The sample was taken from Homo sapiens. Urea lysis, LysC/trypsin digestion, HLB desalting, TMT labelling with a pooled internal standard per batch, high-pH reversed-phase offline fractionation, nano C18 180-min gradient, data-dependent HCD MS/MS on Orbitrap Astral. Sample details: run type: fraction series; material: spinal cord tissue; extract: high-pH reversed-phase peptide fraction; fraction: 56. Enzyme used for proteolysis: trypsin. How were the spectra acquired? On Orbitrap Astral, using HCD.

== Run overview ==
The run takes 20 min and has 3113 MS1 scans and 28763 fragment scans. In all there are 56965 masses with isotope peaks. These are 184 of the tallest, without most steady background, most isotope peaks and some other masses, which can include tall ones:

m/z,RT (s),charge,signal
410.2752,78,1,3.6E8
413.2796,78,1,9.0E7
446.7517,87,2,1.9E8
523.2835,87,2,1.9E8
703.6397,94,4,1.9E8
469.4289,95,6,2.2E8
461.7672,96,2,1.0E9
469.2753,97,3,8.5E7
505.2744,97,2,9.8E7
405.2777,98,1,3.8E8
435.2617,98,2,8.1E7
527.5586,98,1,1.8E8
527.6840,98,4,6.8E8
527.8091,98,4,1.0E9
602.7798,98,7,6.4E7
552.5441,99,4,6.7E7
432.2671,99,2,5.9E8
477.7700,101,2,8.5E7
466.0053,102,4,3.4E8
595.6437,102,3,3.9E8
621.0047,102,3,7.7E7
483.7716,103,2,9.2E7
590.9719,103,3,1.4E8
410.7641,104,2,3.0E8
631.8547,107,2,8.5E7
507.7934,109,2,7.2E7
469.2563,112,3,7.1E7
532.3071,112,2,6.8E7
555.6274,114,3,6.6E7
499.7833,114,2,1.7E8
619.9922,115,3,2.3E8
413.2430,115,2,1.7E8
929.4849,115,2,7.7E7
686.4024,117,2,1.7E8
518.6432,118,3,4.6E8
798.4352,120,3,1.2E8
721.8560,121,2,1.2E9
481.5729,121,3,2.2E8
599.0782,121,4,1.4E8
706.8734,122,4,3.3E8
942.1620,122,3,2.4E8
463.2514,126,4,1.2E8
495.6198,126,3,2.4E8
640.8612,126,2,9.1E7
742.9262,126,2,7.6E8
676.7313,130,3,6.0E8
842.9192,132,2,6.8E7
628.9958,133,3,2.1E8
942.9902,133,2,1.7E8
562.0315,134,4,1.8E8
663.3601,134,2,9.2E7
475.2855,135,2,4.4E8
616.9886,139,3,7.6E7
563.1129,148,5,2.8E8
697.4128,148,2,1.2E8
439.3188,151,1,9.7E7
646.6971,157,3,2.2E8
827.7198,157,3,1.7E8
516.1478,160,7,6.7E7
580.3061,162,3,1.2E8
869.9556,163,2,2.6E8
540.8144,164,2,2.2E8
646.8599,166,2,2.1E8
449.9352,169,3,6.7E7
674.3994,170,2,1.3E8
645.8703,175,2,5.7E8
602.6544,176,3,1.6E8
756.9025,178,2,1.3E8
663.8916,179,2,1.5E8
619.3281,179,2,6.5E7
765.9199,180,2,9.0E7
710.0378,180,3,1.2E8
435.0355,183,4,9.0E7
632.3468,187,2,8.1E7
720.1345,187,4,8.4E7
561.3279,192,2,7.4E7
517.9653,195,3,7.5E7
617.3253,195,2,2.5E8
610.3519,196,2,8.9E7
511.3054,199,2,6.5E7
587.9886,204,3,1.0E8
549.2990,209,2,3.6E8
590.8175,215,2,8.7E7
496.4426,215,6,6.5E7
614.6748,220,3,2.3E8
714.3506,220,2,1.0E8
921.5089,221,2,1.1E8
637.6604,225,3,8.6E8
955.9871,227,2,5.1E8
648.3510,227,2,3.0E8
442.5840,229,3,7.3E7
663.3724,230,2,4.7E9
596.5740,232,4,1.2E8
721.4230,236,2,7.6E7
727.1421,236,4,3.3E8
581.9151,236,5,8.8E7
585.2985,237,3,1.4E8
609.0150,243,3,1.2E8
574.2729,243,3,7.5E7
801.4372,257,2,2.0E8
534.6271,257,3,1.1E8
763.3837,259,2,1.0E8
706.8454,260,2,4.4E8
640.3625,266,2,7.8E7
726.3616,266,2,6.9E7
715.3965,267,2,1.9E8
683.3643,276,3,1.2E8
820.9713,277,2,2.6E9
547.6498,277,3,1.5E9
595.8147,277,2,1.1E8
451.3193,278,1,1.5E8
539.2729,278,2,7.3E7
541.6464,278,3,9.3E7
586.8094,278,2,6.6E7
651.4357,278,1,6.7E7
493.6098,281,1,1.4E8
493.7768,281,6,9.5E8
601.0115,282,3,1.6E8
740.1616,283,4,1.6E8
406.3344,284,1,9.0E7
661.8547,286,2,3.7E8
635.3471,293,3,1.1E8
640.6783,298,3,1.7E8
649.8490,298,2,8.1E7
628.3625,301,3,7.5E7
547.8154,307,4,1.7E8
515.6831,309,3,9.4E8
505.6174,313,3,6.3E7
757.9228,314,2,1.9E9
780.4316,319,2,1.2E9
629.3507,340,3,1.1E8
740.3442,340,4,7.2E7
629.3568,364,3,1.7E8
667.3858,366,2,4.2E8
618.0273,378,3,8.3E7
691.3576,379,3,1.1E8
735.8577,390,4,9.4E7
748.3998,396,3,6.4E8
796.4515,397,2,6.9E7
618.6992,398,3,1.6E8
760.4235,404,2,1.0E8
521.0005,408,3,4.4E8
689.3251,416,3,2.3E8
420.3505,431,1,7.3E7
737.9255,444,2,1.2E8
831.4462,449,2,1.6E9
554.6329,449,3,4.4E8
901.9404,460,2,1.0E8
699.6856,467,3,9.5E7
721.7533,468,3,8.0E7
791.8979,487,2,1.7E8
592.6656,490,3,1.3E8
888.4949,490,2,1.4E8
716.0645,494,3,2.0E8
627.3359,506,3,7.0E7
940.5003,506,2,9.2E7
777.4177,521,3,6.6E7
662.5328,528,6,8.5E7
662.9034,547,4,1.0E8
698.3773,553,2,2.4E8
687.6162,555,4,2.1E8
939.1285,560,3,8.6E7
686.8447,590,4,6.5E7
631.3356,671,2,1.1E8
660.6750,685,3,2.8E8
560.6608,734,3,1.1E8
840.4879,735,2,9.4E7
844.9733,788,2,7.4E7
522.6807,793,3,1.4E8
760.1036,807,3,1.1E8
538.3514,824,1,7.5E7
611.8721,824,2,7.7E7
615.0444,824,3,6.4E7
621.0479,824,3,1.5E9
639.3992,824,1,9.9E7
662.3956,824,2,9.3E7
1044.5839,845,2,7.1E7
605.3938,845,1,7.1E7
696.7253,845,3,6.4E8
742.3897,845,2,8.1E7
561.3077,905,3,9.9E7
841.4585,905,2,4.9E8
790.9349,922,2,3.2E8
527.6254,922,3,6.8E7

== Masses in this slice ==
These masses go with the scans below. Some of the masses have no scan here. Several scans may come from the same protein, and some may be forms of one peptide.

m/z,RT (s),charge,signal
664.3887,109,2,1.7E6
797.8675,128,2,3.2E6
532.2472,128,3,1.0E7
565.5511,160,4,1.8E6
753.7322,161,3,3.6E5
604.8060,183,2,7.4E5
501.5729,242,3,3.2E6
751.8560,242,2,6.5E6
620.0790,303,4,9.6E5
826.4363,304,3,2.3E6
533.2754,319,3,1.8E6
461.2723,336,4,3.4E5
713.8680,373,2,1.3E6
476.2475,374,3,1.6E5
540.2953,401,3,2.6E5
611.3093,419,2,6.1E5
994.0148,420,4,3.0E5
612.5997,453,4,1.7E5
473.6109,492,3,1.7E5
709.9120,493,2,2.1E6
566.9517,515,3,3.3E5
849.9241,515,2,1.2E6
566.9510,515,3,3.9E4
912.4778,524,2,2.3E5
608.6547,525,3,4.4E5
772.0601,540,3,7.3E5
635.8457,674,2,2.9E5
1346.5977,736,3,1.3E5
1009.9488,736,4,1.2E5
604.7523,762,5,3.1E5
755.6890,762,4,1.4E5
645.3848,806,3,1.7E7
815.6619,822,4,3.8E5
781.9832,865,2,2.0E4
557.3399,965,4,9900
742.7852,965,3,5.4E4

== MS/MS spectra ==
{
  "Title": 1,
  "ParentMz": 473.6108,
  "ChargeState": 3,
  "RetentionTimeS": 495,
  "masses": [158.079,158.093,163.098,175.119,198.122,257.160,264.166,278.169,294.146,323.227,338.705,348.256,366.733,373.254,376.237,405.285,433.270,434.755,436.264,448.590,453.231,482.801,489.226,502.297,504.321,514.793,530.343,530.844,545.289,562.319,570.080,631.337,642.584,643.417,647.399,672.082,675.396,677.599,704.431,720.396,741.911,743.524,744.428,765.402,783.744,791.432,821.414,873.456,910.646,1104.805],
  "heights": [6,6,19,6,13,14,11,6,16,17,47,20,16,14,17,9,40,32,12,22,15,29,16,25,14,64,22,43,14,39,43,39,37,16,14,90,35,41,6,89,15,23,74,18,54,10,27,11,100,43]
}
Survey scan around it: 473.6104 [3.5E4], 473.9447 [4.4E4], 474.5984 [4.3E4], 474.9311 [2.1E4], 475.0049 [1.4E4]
Best hit: [+304.2071]-QEILEEVVR
Estimated confidence: almost certain
Annotation: 744.428: y(6), 433.270: b(1), 562.319: b(2), 631.337: y(5), 675.396: b(3), 502.297: y(4), 373.254: y(3), 647.399: a(3), 257.160: y(2)-NH3, 545.289: b(2)-NH3, 175.119: y(1), 158.093: y(1)-NH3

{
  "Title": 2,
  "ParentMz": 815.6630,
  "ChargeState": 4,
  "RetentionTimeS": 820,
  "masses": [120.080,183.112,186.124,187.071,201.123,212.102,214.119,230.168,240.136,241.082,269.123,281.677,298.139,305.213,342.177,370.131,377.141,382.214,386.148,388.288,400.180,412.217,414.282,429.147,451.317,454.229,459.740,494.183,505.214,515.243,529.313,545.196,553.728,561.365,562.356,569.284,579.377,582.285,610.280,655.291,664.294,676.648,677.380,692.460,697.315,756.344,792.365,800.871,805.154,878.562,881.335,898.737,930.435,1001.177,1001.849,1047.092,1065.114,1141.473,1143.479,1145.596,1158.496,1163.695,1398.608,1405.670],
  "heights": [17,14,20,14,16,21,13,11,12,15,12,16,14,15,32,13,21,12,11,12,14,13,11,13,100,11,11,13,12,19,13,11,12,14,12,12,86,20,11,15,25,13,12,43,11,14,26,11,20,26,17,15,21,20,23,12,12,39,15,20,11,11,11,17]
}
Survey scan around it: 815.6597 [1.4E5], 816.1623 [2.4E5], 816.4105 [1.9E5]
Best hit: [+42.0106]-SEPGGGGGEDGSAGLEVSAVQNVADVSVLQK[+304.2071]
Estimated confidence: about even
Annotation: 451.317: y(1), 579.377: y(2), 692.460: y(3), 342.177: VQN internal, 878.562: y(5), 212.102: PGG internal, 281.677: y(2)-NH3++, 241.082: b(2)-H2O, 305.213: tag ion, 400.180: NVAD internal, 561.365: y(2)-H2O, 269.123: PGGG internal, 562.356: y(2)-NH3, 1163.695: y(8)

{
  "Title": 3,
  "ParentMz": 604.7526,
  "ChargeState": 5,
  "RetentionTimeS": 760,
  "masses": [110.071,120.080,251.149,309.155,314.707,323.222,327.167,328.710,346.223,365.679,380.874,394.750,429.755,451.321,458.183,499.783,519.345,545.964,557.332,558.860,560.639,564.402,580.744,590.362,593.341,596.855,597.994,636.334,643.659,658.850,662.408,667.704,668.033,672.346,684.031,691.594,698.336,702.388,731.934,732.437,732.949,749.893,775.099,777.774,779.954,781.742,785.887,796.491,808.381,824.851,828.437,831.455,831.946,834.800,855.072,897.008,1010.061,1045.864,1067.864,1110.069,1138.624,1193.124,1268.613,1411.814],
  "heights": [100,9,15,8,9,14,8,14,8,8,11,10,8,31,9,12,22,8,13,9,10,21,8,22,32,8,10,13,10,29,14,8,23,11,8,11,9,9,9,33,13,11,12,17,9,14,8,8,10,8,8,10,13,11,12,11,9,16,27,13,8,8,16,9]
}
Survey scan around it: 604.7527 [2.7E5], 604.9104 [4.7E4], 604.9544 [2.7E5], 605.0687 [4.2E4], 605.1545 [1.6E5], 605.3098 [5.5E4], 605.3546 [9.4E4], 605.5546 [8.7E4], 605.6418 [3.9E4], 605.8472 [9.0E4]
Best hit: [+304.2071]-TLHTTASNWLHLIPQTLSHLK[+304.2071]
Estimated confidence: highly likely
Annotation: 110.071: immonium H, 451.321: y(1), 658.850: b(9)++, 519.345: b(2), 564.402: y(2), 662.408: y(9)-NH3++, 328.710: b(3)++, 557.332: y(7)-NH3++, 831.946: b(12)-NH3++, 499.783: b(7)-H2O++, 897.008: b(13)++, 560.639: b(12)+++, 394.750: y(4)++, 831.455: b(12)-H2O++, 309.155: PQT-H2O internal, 327.167: PQT internal, 429.755: b(5)++

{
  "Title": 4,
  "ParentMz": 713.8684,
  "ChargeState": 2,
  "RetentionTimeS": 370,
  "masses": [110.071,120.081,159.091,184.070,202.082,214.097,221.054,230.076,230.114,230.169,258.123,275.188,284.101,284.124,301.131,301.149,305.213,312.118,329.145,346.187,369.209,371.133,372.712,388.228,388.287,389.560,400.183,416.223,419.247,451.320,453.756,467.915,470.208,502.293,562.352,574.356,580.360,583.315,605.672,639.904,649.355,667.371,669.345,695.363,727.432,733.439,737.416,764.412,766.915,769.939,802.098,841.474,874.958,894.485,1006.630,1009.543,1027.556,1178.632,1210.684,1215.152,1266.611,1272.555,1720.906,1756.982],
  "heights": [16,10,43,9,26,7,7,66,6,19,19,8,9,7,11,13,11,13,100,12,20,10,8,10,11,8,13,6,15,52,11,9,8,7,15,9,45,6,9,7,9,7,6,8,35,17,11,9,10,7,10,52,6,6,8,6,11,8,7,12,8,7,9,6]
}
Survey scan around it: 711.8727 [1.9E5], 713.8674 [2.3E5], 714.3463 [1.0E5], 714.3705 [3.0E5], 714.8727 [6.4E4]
Best hit: NDVAWNFEK[+304.2071]
Estimated confidence: almost certain
Annotation: 329.145: b(3), 230.076: b(2), 841.474: y(4), 451.320: y(1), 580.360: y(2), 159.091: immonium W, 727.432: y(3), 202.082: a(2), 258.123: AW internal, 562.352: y(2)-H2O, 301.149: a(3), 312.118: b(3)-NH3, 400.183: b(4), 305.213: tag ion, 301.131: WN internal, 1027.556: y(5), 120.081: immonium F, 1009.543: y(5)-H2O

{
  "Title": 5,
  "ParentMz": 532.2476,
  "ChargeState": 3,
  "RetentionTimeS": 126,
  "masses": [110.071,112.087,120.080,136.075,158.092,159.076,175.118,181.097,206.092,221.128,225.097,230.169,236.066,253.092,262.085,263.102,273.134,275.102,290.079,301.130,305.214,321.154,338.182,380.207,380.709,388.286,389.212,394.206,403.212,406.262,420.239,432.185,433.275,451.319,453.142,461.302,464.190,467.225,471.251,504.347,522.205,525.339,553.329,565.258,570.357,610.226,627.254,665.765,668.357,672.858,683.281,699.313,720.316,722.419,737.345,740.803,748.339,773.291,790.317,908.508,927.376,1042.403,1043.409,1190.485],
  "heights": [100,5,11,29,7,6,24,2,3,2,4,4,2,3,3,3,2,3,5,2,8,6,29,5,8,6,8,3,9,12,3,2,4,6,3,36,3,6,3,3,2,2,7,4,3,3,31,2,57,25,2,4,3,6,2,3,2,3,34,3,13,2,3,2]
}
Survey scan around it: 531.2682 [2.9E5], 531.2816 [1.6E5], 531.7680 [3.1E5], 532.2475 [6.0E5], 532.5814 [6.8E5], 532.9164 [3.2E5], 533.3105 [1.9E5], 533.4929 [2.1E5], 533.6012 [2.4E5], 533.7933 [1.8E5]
Best hit: [+304.2071]-TFDHYC[+57.0215]EYR
Estimated confidence: almost certain
Annotation: 110.071: immonium H, 668.357: b(3), 790.317: y(5), 627.254: y(4), 338.182: y(2), 136.075: immonium Y, 175.118: y(1), 927.376: y(6), 406.262: b(1), 120.080: immonium F, 403.212: b(4)++, 305.214: tag ion, 158.092: y(1)-NH3, 553.329: b(2), 321.154: y(2)-NH3, 467.225: y(3), 290.079: C[+57.0215]E internal, 112.087: immonium R-NH3, 225.097: DH-CO internal, 464.190: y(6)++, 453.142: YC[+57.0215]E internal, 773.291: y(5)-NH3, 253.092: DH internal, 610.226: y(4)-NH3, 394.206: b(4)-H2O++, 263.102: FD internal, 262.085: C[+57.0215]E-CO internal, 273.134: HY-CO internal, 301.130: HY internal, 1042.403: y(7), 525.339: a(2)

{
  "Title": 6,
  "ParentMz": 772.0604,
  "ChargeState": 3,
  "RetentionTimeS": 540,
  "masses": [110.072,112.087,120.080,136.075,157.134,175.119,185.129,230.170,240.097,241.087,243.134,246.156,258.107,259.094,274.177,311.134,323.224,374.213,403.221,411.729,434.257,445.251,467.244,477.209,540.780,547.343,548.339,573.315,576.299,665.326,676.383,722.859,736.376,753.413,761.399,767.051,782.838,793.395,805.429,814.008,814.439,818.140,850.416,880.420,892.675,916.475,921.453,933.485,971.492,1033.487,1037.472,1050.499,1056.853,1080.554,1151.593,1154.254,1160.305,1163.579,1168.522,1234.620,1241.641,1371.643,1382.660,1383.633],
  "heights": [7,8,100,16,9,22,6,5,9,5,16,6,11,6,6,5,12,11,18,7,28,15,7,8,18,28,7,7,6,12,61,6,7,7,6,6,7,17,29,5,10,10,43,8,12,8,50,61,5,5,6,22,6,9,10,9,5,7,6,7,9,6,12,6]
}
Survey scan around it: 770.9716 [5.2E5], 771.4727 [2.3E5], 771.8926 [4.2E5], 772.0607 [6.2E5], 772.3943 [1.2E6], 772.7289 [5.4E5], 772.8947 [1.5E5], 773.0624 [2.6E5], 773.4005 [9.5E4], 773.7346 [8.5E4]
Best hit: [+304.2071]-ELEEQFALEAGGYQAGAAR
Estimated confidence: almost certain
Annotation: 120.080: immonium F, 933.485: b(5), 676.383: b(3), 921.453: y(10), 850.416: y(9), 805.429: b(4), 547.343: b(2), 434.257: b(1), 1050.499: y(11), 175.119: y(1), 793.395: y(8), 243.134: LE internal, 136.075: immonium Y, 445.251: y(5), 258.107: EQ internal, 374.213: y(4), 1151.593: b(7), 240.097: EQ-H2O internal, 1080.554: b(6), 157.134: AL-CO internal, 112.087: immonium R-NH3, 573.315: y(6), 1163.579: y(12), 736.376: y(7), 1234.620: y(13), 246.156: y(2), 259.094: EE internal, 185.129: AL internal

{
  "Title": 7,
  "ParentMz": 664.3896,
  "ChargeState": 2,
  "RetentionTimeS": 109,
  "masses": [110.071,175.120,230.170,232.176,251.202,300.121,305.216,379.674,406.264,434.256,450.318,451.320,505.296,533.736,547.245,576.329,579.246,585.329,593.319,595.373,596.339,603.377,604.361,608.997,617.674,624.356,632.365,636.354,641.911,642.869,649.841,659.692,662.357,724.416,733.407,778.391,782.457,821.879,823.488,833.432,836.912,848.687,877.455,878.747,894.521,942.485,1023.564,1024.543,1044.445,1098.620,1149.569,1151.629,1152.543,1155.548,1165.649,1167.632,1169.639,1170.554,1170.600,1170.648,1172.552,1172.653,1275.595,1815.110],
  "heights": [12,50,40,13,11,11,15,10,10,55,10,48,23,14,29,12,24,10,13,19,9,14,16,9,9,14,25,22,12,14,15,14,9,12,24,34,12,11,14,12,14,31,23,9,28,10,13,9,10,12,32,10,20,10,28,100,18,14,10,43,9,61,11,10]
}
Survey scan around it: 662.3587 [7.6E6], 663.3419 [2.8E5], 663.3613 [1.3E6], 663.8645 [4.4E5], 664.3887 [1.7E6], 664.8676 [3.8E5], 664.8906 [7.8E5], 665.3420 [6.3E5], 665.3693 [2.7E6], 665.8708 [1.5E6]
Best hit: [+304.2071]-EAVESGK[+304.2071]
Estimated confidence: highly likely
Annotation: 434.256: b(1), 451.320: y(1), 894.521: y(6), 733.407: b(4), 505.296: b(2), 877.455: b(6), 595.373: y(3), 604.361: b(3), 305.216: tag ion, 823.488: y(5), 724.416: y(4), 406.264: a(1)

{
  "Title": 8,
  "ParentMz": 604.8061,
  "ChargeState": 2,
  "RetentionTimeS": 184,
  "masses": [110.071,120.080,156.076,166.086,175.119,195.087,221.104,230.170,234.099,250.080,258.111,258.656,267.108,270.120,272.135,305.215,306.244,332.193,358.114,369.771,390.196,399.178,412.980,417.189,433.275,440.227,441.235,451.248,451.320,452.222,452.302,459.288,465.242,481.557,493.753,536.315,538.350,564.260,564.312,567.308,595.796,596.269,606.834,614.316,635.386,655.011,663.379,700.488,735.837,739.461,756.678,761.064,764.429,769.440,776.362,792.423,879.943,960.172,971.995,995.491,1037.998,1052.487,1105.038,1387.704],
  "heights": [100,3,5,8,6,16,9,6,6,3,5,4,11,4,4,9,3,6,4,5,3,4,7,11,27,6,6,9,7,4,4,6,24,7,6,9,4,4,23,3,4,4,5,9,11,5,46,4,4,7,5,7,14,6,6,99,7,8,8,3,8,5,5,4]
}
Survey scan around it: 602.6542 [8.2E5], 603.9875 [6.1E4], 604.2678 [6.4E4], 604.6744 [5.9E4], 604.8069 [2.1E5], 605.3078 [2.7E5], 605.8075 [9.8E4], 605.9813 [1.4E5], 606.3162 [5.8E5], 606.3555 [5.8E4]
Best hit: [+304.2071]-QMVEHGGF
Estimated confidence: almost certain
Annotation: 110.071: immonium H, 792.423: b(4), 663.379: b(3), 433.275: b(1), 465.242: b(5)++, 564.312: b(2), 195.087: HG internal, 764.429: a(4), 267.108: EH internal, 635.386: a(3), 417.189: y(4), 305.215: tag ion, 536.315: a(2), 166.086: y(1), 493.753: b(6)++, 399.178: y(4)-H2O, 595.796: precursor-H2O++, 120.080: immonium F

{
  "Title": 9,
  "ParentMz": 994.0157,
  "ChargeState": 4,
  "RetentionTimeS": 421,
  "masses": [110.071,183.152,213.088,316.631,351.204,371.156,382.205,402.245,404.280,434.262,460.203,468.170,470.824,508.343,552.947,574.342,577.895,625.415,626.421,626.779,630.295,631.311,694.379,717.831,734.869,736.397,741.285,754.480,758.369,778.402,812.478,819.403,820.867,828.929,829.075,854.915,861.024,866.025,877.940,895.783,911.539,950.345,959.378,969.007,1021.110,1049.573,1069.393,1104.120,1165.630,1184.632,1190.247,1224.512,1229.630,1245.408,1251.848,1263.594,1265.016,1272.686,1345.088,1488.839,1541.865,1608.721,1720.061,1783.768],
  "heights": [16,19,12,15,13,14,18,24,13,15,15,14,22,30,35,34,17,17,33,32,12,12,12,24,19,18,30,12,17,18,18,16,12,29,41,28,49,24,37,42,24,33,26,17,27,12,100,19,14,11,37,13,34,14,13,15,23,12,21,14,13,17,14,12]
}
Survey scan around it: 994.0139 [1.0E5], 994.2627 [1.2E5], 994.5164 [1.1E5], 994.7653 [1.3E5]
Best hit: [+304.2071]-EEGDASEDSPLSSASSQAVTPDEQPTLGK[+304.2071]K[+304.2071]
Estimated confidence: highly likely
Annotation: 861.024: y(10)++, 574.342: y(10)+++, 626.421: y(6)++, 911.539: y(11)++, 470.824: y(3)++, 1104.120: y(15)++, 812.478: y(9)++, 577.895: y(5)++, 1608.721: b(13), 434.262: b(1), 1224.512: b(9), 1251.848: y(6)

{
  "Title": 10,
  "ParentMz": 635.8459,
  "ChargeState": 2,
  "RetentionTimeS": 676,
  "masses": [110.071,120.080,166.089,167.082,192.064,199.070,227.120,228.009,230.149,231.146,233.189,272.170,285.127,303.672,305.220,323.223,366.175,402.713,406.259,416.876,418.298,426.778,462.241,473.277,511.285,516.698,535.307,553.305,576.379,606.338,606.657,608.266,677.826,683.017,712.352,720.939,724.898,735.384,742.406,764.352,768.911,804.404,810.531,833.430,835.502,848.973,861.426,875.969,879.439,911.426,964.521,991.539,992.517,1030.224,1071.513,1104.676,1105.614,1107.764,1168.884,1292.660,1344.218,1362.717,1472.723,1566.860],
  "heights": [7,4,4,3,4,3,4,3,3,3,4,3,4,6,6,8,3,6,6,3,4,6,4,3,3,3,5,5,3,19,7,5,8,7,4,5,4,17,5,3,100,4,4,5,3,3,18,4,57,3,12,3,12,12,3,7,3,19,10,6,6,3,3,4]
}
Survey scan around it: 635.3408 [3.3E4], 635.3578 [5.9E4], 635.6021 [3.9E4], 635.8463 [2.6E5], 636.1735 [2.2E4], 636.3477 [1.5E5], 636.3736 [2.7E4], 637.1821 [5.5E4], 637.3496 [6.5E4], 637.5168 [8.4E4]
Best hit: [+304.2071]-TEAESGLLF
Estimated confidence: almost certain
Annotation: 879.439: b(6), 606.338: b(3), 861.426: b(6)-H2O, 735.384: b(4), 964.521: a(7), 992.517: b(7), 406.259: b(1), 535.307: b(2), 166.089: y(1), 804.404: b(5)-H2O, 120.080: immonium F, 1105.614: b(8)

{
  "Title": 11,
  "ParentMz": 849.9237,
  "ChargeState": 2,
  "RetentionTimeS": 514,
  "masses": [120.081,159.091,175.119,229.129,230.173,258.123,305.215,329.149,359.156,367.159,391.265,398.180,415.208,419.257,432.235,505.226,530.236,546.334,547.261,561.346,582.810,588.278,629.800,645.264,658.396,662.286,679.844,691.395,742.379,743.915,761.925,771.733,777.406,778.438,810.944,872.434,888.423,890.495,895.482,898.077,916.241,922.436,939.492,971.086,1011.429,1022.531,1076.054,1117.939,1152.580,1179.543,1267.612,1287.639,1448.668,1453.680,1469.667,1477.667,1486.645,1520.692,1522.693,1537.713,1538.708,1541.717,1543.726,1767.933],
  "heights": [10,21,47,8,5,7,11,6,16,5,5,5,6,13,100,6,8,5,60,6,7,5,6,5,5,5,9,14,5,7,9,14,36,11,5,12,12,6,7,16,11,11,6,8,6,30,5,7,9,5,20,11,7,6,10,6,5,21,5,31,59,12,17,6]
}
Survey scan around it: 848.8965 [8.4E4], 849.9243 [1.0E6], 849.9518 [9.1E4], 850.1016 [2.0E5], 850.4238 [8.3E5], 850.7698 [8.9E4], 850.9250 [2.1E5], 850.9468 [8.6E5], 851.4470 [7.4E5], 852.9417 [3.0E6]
Best hit: [+304.2071]-NTQEIFDDWAR
Estimated confidence: almost certain
Annotation: 432.235: y(3), 547.261: y(4), 175.119: y(1), 777.406: b(4), 159.091: immonium W, 1267.612: b(8), 359.156: TQE internal, 419.257: b(1), 305.215: tag ion, 922.436: y(7), 120.081: immonium F, 1152.580: b(7), 530.236: y(4)-NH3, 229.129: y(2)-NH3, 258.123: WA internal, 890.495: b(5), 505.226: EIFD internal, 415.208: y(3)-NH3, 1453.680: b(9), 645.264: y(5)-NH3, 662.286: y(5), 1179.543: y(9), 391.265: a(1)

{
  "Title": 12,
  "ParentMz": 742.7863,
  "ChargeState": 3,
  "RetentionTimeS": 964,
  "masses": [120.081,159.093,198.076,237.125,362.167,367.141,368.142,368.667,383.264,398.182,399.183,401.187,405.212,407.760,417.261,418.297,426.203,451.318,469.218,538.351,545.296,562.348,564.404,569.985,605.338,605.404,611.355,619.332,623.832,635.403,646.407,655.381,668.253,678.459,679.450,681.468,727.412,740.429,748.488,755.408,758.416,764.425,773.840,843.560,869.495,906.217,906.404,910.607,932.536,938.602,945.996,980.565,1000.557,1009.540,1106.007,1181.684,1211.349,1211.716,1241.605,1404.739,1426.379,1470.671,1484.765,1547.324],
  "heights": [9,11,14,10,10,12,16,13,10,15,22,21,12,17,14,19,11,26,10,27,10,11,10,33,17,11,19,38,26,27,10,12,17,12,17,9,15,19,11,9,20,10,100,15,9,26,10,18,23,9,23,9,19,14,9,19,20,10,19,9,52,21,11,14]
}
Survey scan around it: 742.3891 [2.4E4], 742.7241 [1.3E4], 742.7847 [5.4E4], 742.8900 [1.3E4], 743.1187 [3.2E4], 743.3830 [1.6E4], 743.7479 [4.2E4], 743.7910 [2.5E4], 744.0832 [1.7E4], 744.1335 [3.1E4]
Best hit: [+304.2071]-LIFLFNEPSLIPSK[+304.2071]
Estimated confidence: almost certain
Annotation: 635.403: y(3), 538.351: y(2), 451.318: y(1), 418.297: b(1), 1181.684: b(7), 910.607: a(5), 843.560: y(5)-H2O, 748.488: y(4), 938.602: b(5), 120.081: immonium F

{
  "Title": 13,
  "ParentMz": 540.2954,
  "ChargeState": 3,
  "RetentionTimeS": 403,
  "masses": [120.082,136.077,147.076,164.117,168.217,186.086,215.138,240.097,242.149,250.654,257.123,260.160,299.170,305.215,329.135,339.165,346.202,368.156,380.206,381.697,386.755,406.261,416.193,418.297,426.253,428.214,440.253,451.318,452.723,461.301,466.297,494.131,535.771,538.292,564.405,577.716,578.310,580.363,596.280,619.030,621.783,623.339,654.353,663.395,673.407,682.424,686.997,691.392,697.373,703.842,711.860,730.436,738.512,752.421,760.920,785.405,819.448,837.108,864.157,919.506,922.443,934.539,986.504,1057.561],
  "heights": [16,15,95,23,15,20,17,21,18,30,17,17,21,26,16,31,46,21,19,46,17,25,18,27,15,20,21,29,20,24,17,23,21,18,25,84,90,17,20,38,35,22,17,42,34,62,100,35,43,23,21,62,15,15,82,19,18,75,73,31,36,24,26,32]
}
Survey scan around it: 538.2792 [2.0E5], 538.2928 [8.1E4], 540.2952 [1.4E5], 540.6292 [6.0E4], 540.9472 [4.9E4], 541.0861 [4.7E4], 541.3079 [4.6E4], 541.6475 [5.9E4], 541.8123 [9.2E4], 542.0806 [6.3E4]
Best hit: [+304.2071]-DSAIQQQVANLQ
Estimated confidence: more likely than not
Annotation: 147.076: y(1), 578.310: b(3), 663.395: a(4), 691.392: b(4), 1057.561: b(7)-H2O, 305.215: tag ion, 428.214: y(4)-NH3, 819.448: b(5), 242.149: y(2)-H2O, 260.160: y(2)

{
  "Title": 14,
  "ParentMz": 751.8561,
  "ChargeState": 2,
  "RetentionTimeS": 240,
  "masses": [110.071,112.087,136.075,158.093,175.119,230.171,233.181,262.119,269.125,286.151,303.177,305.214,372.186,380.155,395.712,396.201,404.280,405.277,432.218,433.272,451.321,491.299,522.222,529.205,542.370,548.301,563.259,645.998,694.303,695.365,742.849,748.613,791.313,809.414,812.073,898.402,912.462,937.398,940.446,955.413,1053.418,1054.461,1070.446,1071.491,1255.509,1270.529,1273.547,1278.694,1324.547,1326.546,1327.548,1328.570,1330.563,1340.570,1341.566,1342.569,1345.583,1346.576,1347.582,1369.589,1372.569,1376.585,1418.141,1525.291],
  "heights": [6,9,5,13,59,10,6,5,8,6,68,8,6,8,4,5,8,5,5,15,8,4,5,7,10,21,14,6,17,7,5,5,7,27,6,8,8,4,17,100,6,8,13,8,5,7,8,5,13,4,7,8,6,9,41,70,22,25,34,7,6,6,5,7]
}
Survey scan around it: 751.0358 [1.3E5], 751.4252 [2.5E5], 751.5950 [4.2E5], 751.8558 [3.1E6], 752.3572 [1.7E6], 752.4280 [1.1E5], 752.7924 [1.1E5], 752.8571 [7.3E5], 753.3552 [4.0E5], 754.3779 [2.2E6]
Best hit: [+304.2071]-QDFNMMEQR
Estimated confidence: almost certain
Annotation: 955.413: y(7), 303.177: y(2), 175.119: y(1), 809.414: b(4), 548.301: b(2), 940.446: b(5), 694.303: y(5), 433.272: b(1), 563.259: y(4), 158.093: y(1)-NH3, 1070.446: y(8), 112.087: immonium R-NH3, 1071.491: b(6), 305.214: tag ion, 1054.461: b(6)-NH3, 1328.570: b(8), 791.313: y(6)-NH3, 695.365: b(3), 286.151: y(2)-NH3, 1053.418: y(8)-NH3, 262.119: FN internal, 405.277: a(1), 432.218: y(3), 742.849: precursor-H2O++, 937.398: y(7)-H2O

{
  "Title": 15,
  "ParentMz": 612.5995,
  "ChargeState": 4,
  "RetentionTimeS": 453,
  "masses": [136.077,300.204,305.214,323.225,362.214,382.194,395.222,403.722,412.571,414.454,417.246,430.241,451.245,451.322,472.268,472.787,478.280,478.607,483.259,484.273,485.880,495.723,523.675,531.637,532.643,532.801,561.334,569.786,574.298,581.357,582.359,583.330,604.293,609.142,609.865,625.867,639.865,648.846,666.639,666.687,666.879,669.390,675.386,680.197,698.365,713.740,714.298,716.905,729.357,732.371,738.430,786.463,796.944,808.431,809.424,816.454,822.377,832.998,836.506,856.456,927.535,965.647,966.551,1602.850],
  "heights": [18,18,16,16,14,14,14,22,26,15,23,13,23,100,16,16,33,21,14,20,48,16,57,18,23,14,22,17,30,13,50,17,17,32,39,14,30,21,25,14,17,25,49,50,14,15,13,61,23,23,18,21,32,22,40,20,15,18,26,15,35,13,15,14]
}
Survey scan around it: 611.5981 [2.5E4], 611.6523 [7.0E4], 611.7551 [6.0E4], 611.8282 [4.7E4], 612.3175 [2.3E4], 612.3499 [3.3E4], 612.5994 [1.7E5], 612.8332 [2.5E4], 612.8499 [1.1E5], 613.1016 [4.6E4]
Best hit: [+304.2071]-C[+57.0215]VIHIHTLATAAVSSMK[+304.2071]
Estimated confidence: almost certain
Annotation: 451.322: y(1), 716.905: b(10)-H2O++, 582.359: y(2), 675.386: b(9)++, 927.535: b(5), 796.944: b(12)++, 639.865: b(8)++, 669.390: y(3), 484.273: b(10)+++, 531.637: b(12)+++, 583.330: b(7)++, 305.214: tag ion, 532.801: b(6)++

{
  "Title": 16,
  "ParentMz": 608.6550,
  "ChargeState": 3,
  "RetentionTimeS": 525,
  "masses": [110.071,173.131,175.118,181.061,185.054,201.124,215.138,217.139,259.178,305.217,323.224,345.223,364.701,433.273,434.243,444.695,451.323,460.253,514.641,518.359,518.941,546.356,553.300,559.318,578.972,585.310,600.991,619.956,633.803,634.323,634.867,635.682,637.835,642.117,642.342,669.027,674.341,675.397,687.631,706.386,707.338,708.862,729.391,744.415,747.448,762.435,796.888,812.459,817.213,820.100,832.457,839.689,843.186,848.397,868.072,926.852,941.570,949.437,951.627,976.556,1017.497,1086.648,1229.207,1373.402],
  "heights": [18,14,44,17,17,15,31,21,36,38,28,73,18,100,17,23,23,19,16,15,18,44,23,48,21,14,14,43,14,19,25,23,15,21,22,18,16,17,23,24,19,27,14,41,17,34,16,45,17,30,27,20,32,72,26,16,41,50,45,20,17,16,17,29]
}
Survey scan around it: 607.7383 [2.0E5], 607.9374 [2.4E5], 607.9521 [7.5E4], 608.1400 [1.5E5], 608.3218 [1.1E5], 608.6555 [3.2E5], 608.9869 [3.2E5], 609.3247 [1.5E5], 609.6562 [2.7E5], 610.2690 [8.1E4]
Best hit: [+304.2071]-QIQ[+0.9840]SLTC[+57.0215]EVDGLR
Estimated confidence: almost certain
Annotation: 433.273: b(1), 345.223: y(3), 848.397: y(7), 949.437: y(8), 559.318: y(5), 175.118: y(1), 546.356: b(2), 744.415: b(4)-H2O, 762.435: b(4), 976.556: b(6), 460.253: y(4), 675.397: b(3), 518.359: a(2)

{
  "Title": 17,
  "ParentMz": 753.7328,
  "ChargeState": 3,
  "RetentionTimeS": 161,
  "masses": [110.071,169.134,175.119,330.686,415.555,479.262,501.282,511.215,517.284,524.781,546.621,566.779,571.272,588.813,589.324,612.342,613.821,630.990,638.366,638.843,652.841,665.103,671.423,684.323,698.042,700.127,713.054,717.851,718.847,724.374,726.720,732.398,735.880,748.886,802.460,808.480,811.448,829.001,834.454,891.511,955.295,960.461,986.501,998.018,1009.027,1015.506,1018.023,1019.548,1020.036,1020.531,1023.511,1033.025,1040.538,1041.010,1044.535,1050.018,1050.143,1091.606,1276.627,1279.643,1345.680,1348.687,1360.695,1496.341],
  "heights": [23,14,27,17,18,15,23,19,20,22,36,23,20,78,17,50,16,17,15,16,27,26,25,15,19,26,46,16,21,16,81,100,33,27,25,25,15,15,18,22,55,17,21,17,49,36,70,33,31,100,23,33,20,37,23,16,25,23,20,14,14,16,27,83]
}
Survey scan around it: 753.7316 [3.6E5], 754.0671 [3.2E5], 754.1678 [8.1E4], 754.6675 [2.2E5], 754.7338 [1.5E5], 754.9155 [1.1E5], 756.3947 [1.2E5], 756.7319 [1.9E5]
Best hit: [+304.2071]-RSELEEQQM[+15.9949]HLNVGLR
Estimated confidence: highly likely
Annotation: 732.398: precursor-CH4SO+++, 588.813: b(7)++, 652.841: b(8)++, 175.119: y(1), 671.423: y(6), 808.480: y(7), 110.071: immonium H, 891.511: y(8)-CH4SO, 524.781: b(6)++, 986.501: b(14)++, 330.686: b(3)-NH3++, 717.851: b(9)-NH3++

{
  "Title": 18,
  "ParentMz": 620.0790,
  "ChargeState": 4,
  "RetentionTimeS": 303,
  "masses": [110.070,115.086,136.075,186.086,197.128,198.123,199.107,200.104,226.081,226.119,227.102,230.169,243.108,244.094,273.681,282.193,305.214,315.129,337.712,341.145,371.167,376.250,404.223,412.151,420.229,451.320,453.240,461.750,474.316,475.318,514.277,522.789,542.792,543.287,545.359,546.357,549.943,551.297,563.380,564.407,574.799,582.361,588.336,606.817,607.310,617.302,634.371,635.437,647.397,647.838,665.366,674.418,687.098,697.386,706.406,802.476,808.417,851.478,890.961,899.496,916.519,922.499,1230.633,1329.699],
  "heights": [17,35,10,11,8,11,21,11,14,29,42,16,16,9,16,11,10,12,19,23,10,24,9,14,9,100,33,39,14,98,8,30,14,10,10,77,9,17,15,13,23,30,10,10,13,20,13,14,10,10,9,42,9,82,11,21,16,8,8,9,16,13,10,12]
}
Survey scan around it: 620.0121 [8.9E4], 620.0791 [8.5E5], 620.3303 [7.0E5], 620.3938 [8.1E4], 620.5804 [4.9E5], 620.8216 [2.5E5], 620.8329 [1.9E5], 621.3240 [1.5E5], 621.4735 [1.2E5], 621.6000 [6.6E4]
Best hit: [+304.2071]-AVAQQNQGEVPEPQDMK[+304.2071]
Estimated confidence: almost certain
Annotation: 451.320: y(1), 475.318: b(2), 697.386: y(3), 546.357: b(3), 227.102: PE internal, 674.418: b(4), 461.750: y(5)++, 453.240: y(5)-NH3++, 582.361: y(2), 226.119: PQ internal, 376.250: b(1), 574.799: y(7)++, 341.145: PQD internal, 802.476: b(5), 199.107: PE-CO internal, 808.417: y(4)-NH3, 916.519: b(6), 243.108: QN internal, 922.499: y(5), 1329.699: b(10), 315.129: QGE internal, 200.104: AQ internal, 186.086: QG internal, 198.123: PQ-CO internal, 371.167: QQN internal, 1230.633: b(9), 305.214: tag ion, 899.496: b(6)-NH3, 404.223: y(4)-H2O++, 244.094: QD internal, 197.128: VP internal

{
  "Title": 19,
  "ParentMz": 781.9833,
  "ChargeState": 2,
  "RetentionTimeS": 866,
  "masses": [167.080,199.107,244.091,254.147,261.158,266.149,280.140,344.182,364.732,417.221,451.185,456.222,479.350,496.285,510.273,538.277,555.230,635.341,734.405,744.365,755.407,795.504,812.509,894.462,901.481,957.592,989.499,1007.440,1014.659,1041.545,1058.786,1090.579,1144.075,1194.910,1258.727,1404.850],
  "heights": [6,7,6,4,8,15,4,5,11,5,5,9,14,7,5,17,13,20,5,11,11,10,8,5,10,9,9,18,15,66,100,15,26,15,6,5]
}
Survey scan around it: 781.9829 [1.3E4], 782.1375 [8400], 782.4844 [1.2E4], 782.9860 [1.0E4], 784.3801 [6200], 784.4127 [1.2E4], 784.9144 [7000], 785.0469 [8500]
Best hit: unassigned

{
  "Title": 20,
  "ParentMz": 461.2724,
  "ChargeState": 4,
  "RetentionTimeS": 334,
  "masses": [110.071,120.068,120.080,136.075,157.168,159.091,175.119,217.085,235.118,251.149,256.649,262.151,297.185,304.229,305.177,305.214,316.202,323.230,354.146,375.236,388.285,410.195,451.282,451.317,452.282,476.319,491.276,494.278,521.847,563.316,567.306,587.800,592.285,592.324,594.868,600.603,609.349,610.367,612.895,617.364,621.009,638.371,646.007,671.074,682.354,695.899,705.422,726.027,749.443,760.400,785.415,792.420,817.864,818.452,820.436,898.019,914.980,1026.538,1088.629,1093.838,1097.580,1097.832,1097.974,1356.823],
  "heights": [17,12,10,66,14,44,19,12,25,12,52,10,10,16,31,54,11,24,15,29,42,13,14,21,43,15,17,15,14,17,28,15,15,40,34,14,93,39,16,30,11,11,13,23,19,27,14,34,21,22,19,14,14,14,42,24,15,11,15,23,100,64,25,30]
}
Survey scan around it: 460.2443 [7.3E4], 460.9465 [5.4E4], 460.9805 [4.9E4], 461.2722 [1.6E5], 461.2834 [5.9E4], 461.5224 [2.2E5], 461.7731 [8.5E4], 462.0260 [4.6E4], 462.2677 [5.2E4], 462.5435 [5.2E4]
Best hit: [+304.2071]-FWYK[+304.2071]PHLSR
Estimated confidence: almost certain
Annotation: 609.349: y(5), 136.075: immonium Y, 305.214: tag ion, 256.649: y(4)++, 159.091: immonium W, 452.282: b(1), 592.324: y(5)-NH3, 610.367: a(2), 305.177: y(5)++, 617.364: b(4)++, 375.236: y(3), 695.899: y(8)++, 175.119: y(1), 110.071: immonium H, 494.278: y(4)-H2O, 638.371: b(2), 120.080: immonium F, 262.151: y(2)

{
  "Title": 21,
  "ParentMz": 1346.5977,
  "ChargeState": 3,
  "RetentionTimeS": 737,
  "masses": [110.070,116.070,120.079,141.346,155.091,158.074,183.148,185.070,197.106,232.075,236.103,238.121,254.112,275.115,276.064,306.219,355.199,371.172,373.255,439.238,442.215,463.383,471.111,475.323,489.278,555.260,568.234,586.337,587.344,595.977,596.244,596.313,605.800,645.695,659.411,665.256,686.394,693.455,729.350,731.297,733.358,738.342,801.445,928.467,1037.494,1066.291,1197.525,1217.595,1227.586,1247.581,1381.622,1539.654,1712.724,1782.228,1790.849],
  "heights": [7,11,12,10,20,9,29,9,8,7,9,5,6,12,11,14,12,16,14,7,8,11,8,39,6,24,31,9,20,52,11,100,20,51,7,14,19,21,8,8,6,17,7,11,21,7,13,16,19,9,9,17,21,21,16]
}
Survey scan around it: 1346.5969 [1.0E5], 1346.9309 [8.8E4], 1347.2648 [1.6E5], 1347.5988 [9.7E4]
Best hit: [+304.2071]-GLPNDC[+57.0215]QQC[+57.0215]AC[+57.0215]PLISSSN[+0.9840]NFSPSC[+57.0215]VAEGLDDYR isolated at M+1
Estimated confidence: about even
Competing matches: [+304.2071]-GLPNDC[+57.0215]QQC[+57.0215]AC[+57.0215]PLISSSNN[+0.9840]FSPSC[+57.0215]VAEGLDDYR isolated at M+1 (less likely)
Annotation, taking the likeliest candidate: 475.323: b(2), 568.234: y(4), 1037.494: y(9), 1712.724: y(15)-NH3, 738.342: y(6), 1217.595: b(8), 1197.525: y(10), 120.079: immonium F, 1381.622: y(12), 442.215: AC[+57.0215]PL internal, 801.445: b(5)

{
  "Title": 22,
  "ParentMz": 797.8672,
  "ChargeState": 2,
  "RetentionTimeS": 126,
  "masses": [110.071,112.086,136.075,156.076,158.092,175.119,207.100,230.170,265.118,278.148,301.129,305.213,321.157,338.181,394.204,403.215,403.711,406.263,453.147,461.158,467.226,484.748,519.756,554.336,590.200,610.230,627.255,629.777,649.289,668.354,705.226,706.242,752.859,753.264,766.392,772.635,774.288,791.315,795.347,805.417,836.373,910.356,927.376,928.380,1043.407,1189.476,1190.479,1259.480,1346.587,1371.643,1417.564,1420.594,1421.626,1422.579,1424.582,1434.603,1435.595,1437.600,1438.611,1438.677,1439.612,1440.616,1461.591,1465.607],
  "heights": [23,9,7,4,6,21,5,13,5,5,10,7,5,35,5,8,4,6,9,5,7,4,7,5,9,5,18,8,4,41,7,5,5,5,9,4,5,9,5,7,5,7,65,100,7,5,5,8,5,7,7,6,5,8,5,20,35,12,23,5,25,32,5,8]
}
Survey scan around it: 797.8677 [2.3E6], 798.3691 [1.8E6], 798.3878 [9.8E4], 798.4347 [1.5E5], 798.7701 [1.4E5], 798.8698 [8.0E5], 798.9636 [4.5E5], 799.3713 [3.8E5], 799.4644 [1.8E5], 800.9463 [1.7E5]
The same neutral mass as scan 5, in a different charge state and at about the same time. Recurring here: scan 5's b(1), b(3), b(4)++, y(1), y(2), y(3), y(4) and y(6).
Best hit: [+304.2071]-TFDHYC[+57.0215]EYR
Estimated confidence: almost certain
Annotation: 927.376: y(6), 668.354: b(3), 338.181: y(2), 110.071: immonium H, 175.119: y(1), 627.255: y(4), 453.147: YC[+57.0215]E internal, 112.086: immonium R-NH3, 590.200: HYC[+57.0215]E internal, 403.215: b(4)++, 467.226: y(3), 305.213: tag ion, 910.356: y(6)-NH3, 805.417: b(4), 136.075: immonium Y, 158.092: y(1)-NH3, 406.263: b(1), 321.157: y(2)-NH3, 1190.479: y(8) iso1, 1189.476: y(8), 394.204: b(4)-H2O++, 461.158: HYC[+57.0215] internal, 610.230: y(4)-NH3, 484.748: b(5)++

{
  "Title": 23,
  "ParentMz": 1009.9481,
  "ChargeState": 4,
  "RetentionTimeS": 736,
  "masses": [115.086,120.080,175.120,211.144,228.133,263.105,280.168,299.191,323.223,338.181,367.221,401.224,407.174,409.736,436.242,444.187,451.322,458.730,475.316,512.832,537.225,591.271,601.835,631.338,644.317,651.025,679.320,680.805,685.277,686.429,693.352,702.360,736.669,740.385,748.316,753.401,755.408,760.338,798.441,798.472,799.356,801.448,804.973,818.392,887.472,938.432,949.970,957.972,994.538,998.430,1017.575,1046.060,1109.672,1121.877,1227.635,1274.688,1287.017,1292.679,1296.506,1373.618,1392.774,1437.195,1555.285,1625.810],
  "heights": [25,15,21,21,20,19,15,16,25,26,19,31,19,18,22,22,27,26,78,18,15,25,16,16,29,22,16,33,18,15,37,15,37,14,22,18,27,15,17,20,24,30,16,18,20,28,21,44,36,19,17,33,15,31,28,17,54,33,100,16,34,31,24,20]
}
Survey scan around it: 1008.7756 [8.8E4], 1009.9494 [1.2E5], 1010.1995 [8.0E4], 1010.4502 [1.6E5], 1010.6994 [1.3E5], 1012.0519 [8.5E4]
Best hit: [+304.2071]-GLPNDC[+57.0215]QQC[+57.0215]AC[+57.0215]PLISSSNN[+0.9840]FSPSC[+57.0215]VAEGLDDYR
Estimated confidence: less likely
Competing matches: [+304.2071]-GLPNDC[+57.0215]QQC[+57.0215]AC[+57.0215]PLISSSN[+0.9840]NFSPSC[+57.0215]VAEGLDDYR (less likely); [+304.2071]-GLPNDC[+57.0215]QQ[+0.9840]C[+57.0215]AC[+57.0215]PLISSSNNFSPSC[+57.0215]VAEGLDDYR (less likely); [+304.2071]-GLPNDC[+57.0215]Q[+0.9840]QC[+57.0215]AC[+57.0215]PLISSSNNFSPSC[+57.0215]VAEGLDDYR (less likely)
Annotation, taking the likeliest candidate: 475.316: b(2), 801.448: b(5), 938.432: y(8), 338.181: y(2), 799.356: y(14)-H2O++, 175.120: y(1), 686.429: b(4), 120.080: immonium F

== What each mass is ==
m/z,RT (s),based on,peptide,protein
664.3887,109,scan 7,[+304.2071]-EAVESGK[+304.2071],LAMA2
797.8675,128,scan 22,[+304.2071]-TFDHYC[+57.0215]EYR,DYNC1H1
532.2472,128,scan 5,[+304.2071]-TFDHYC[+57.0215]EYR,DYNC1H1
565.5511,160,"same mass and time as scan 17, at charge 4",[+304.2071]-RSELEEQQM[+15.9949]HLNVGLR,DYNC1H1
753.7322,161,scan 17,[+304.2071]-RSELEEQQM[+15.9949]HLNVGLR,DYNC1H1
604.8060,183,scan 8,[+304.2071]-QMVEHGGF,DYNC1H1
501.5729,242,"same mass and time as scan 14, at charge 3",[+304.2071]-QDFNMMEQR,ADD3
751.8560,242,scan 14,[+304.2071]-QDFNMMEQR,ADD3
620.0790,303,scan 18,[+304.2071]-AVAQQNQGEVPEPQDMK[+304.2071],DYNC1H1
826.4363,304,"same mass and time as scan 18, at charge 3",[+304.2071]-AVAQQNQGEVPEPQDMK[+304.2071],DYNC1H1
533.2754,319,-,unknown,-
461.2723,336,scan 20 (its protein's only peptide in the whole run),[+304.2071]-FWYK[+304.2071]PHLSR,TNS2 (rests on one peptide)
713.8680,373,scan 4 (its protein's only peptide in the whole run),NDVAWNFEK[+304.2071],GPX1 (rests on one peptide)
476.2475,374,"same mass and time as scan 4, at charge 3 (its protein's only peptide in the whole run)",NDVAWNFEK[+304.2071],GPX1 (rests on one peptide)
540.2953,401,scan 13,[+304.2071]-DSAIQQQVANLQ (uncertain),"DYNC1H1, if the peptide is right"
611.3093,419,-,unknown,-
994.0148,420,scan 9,[+304.2071]-EEGDASEDSPLSSASSQAVTPDEQPTLGK[+304.2071]K[+304.2071],ERMN
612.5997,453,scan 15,[+304.2071]-C[+57.0215]VIHIHTLATAAVSSMK[+304.2071],ADD3
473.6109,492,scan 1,[+304.2071]-QEILEEVVR,EVL
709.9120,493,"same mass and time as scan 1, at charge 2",[+304.2071]-QEILEEVVR,EVL
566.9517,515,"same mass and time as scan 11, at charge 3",[+304.2071]-NTQEIFDDWAR,DYNC1H1
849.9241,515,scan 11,[+304.2071]-NTQEIFDDWAR,DYNC1H1
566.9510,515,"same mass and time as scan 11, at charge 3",[+304.2071]-NTQEIFDDWAR,DYNC1H1
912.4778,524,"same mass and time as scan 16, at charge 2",[+304.2071]-QIQ[+0.9840]SLTC[+57.0215]EVDGLR,PRPH
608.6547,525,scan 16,[+304.2071]-QIQ[+0.9840]SLTC[+57.0215]EVDGLR,PRPH
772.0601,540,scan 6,[+304.2071]-ELEEQFALEAGGYQAGAAR,PRPH
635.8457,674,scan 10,[+304.2071]-TEAESGLLF,LAMA2
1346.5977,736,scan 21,[+304.2071]-GLPNDC[+57.0215]QQC[+57.0215]AC[+57.0215]PLISSSN[+0.9840]NFSPSC[+57.0215]VAEGLDDYR isolated at M+1 (uncertain),LAMA2
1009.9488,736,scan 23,[+304.2071]-GLPNDC[+57.0215]QQC[+57.0215]AC[+57.0215]PLISSSNN[+0.9840]FSPSC[+57.0215]VAEGLDDYR (only a guess),"LAMA2, if the peptide is right"
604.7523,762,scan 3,[+304.2071]-TLHTTASNWLHLIPQTLSHLK[+304.2071],DYNC1H1
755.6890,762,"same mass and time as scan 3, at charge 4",[+304.2071]-TLHTTASNWLHLIPQTLSHLK[+304.2071],DYNC1H1
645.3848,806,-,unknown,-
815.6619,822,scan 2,[+42.0106]-SEPGGGGGEDGSAGLEVSAVQNVADVSVLQK[+304.2071] (uncertain),"DYNC1H1, if the peptide is right"
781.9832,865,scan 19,unknown,-
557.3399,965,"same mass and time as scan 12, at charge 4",[+304.2071]-LIFLFNEPSLIPSK[+304.2071],WDFY4
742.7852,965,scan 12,[+304.2071]-LIFLFNEPSLIPSK[+304.2071],WDFY4

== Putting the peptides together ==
- Scans 3, 5, 8, 11, 17, 18 and 22: 6 peptides of Cytoplasmic dynein 1 heavy chain 1 (DYNC1H1, Q14204). These scans cover residues 490-506, 694-704, 2634-2642, 2685-2692, 3191-3206 and 4379-4399 of its 4646 residues. Scans 2 and 13 may belong here too.
- Scans 6 and 16: 2 peptides of Peripherin (PRPH, P41219). These scans cover residues 318-330 and 342-360 of its 470 residues.
- Scans 7, 10 and 21: 3 peptides of Laminin subunit alpha-2 (LAMA2, P24043). These scans cover residues 1461-1493, 1819-1825 and 2795-2803 of its 3122 residues. Scan 23 may belong here too.
- Scans 14 and 15: 2 peptides of Gamma-adducin (ADD3, Q9UEY8). These scans cover residues 47-55 and 228-244 of its 706 residues.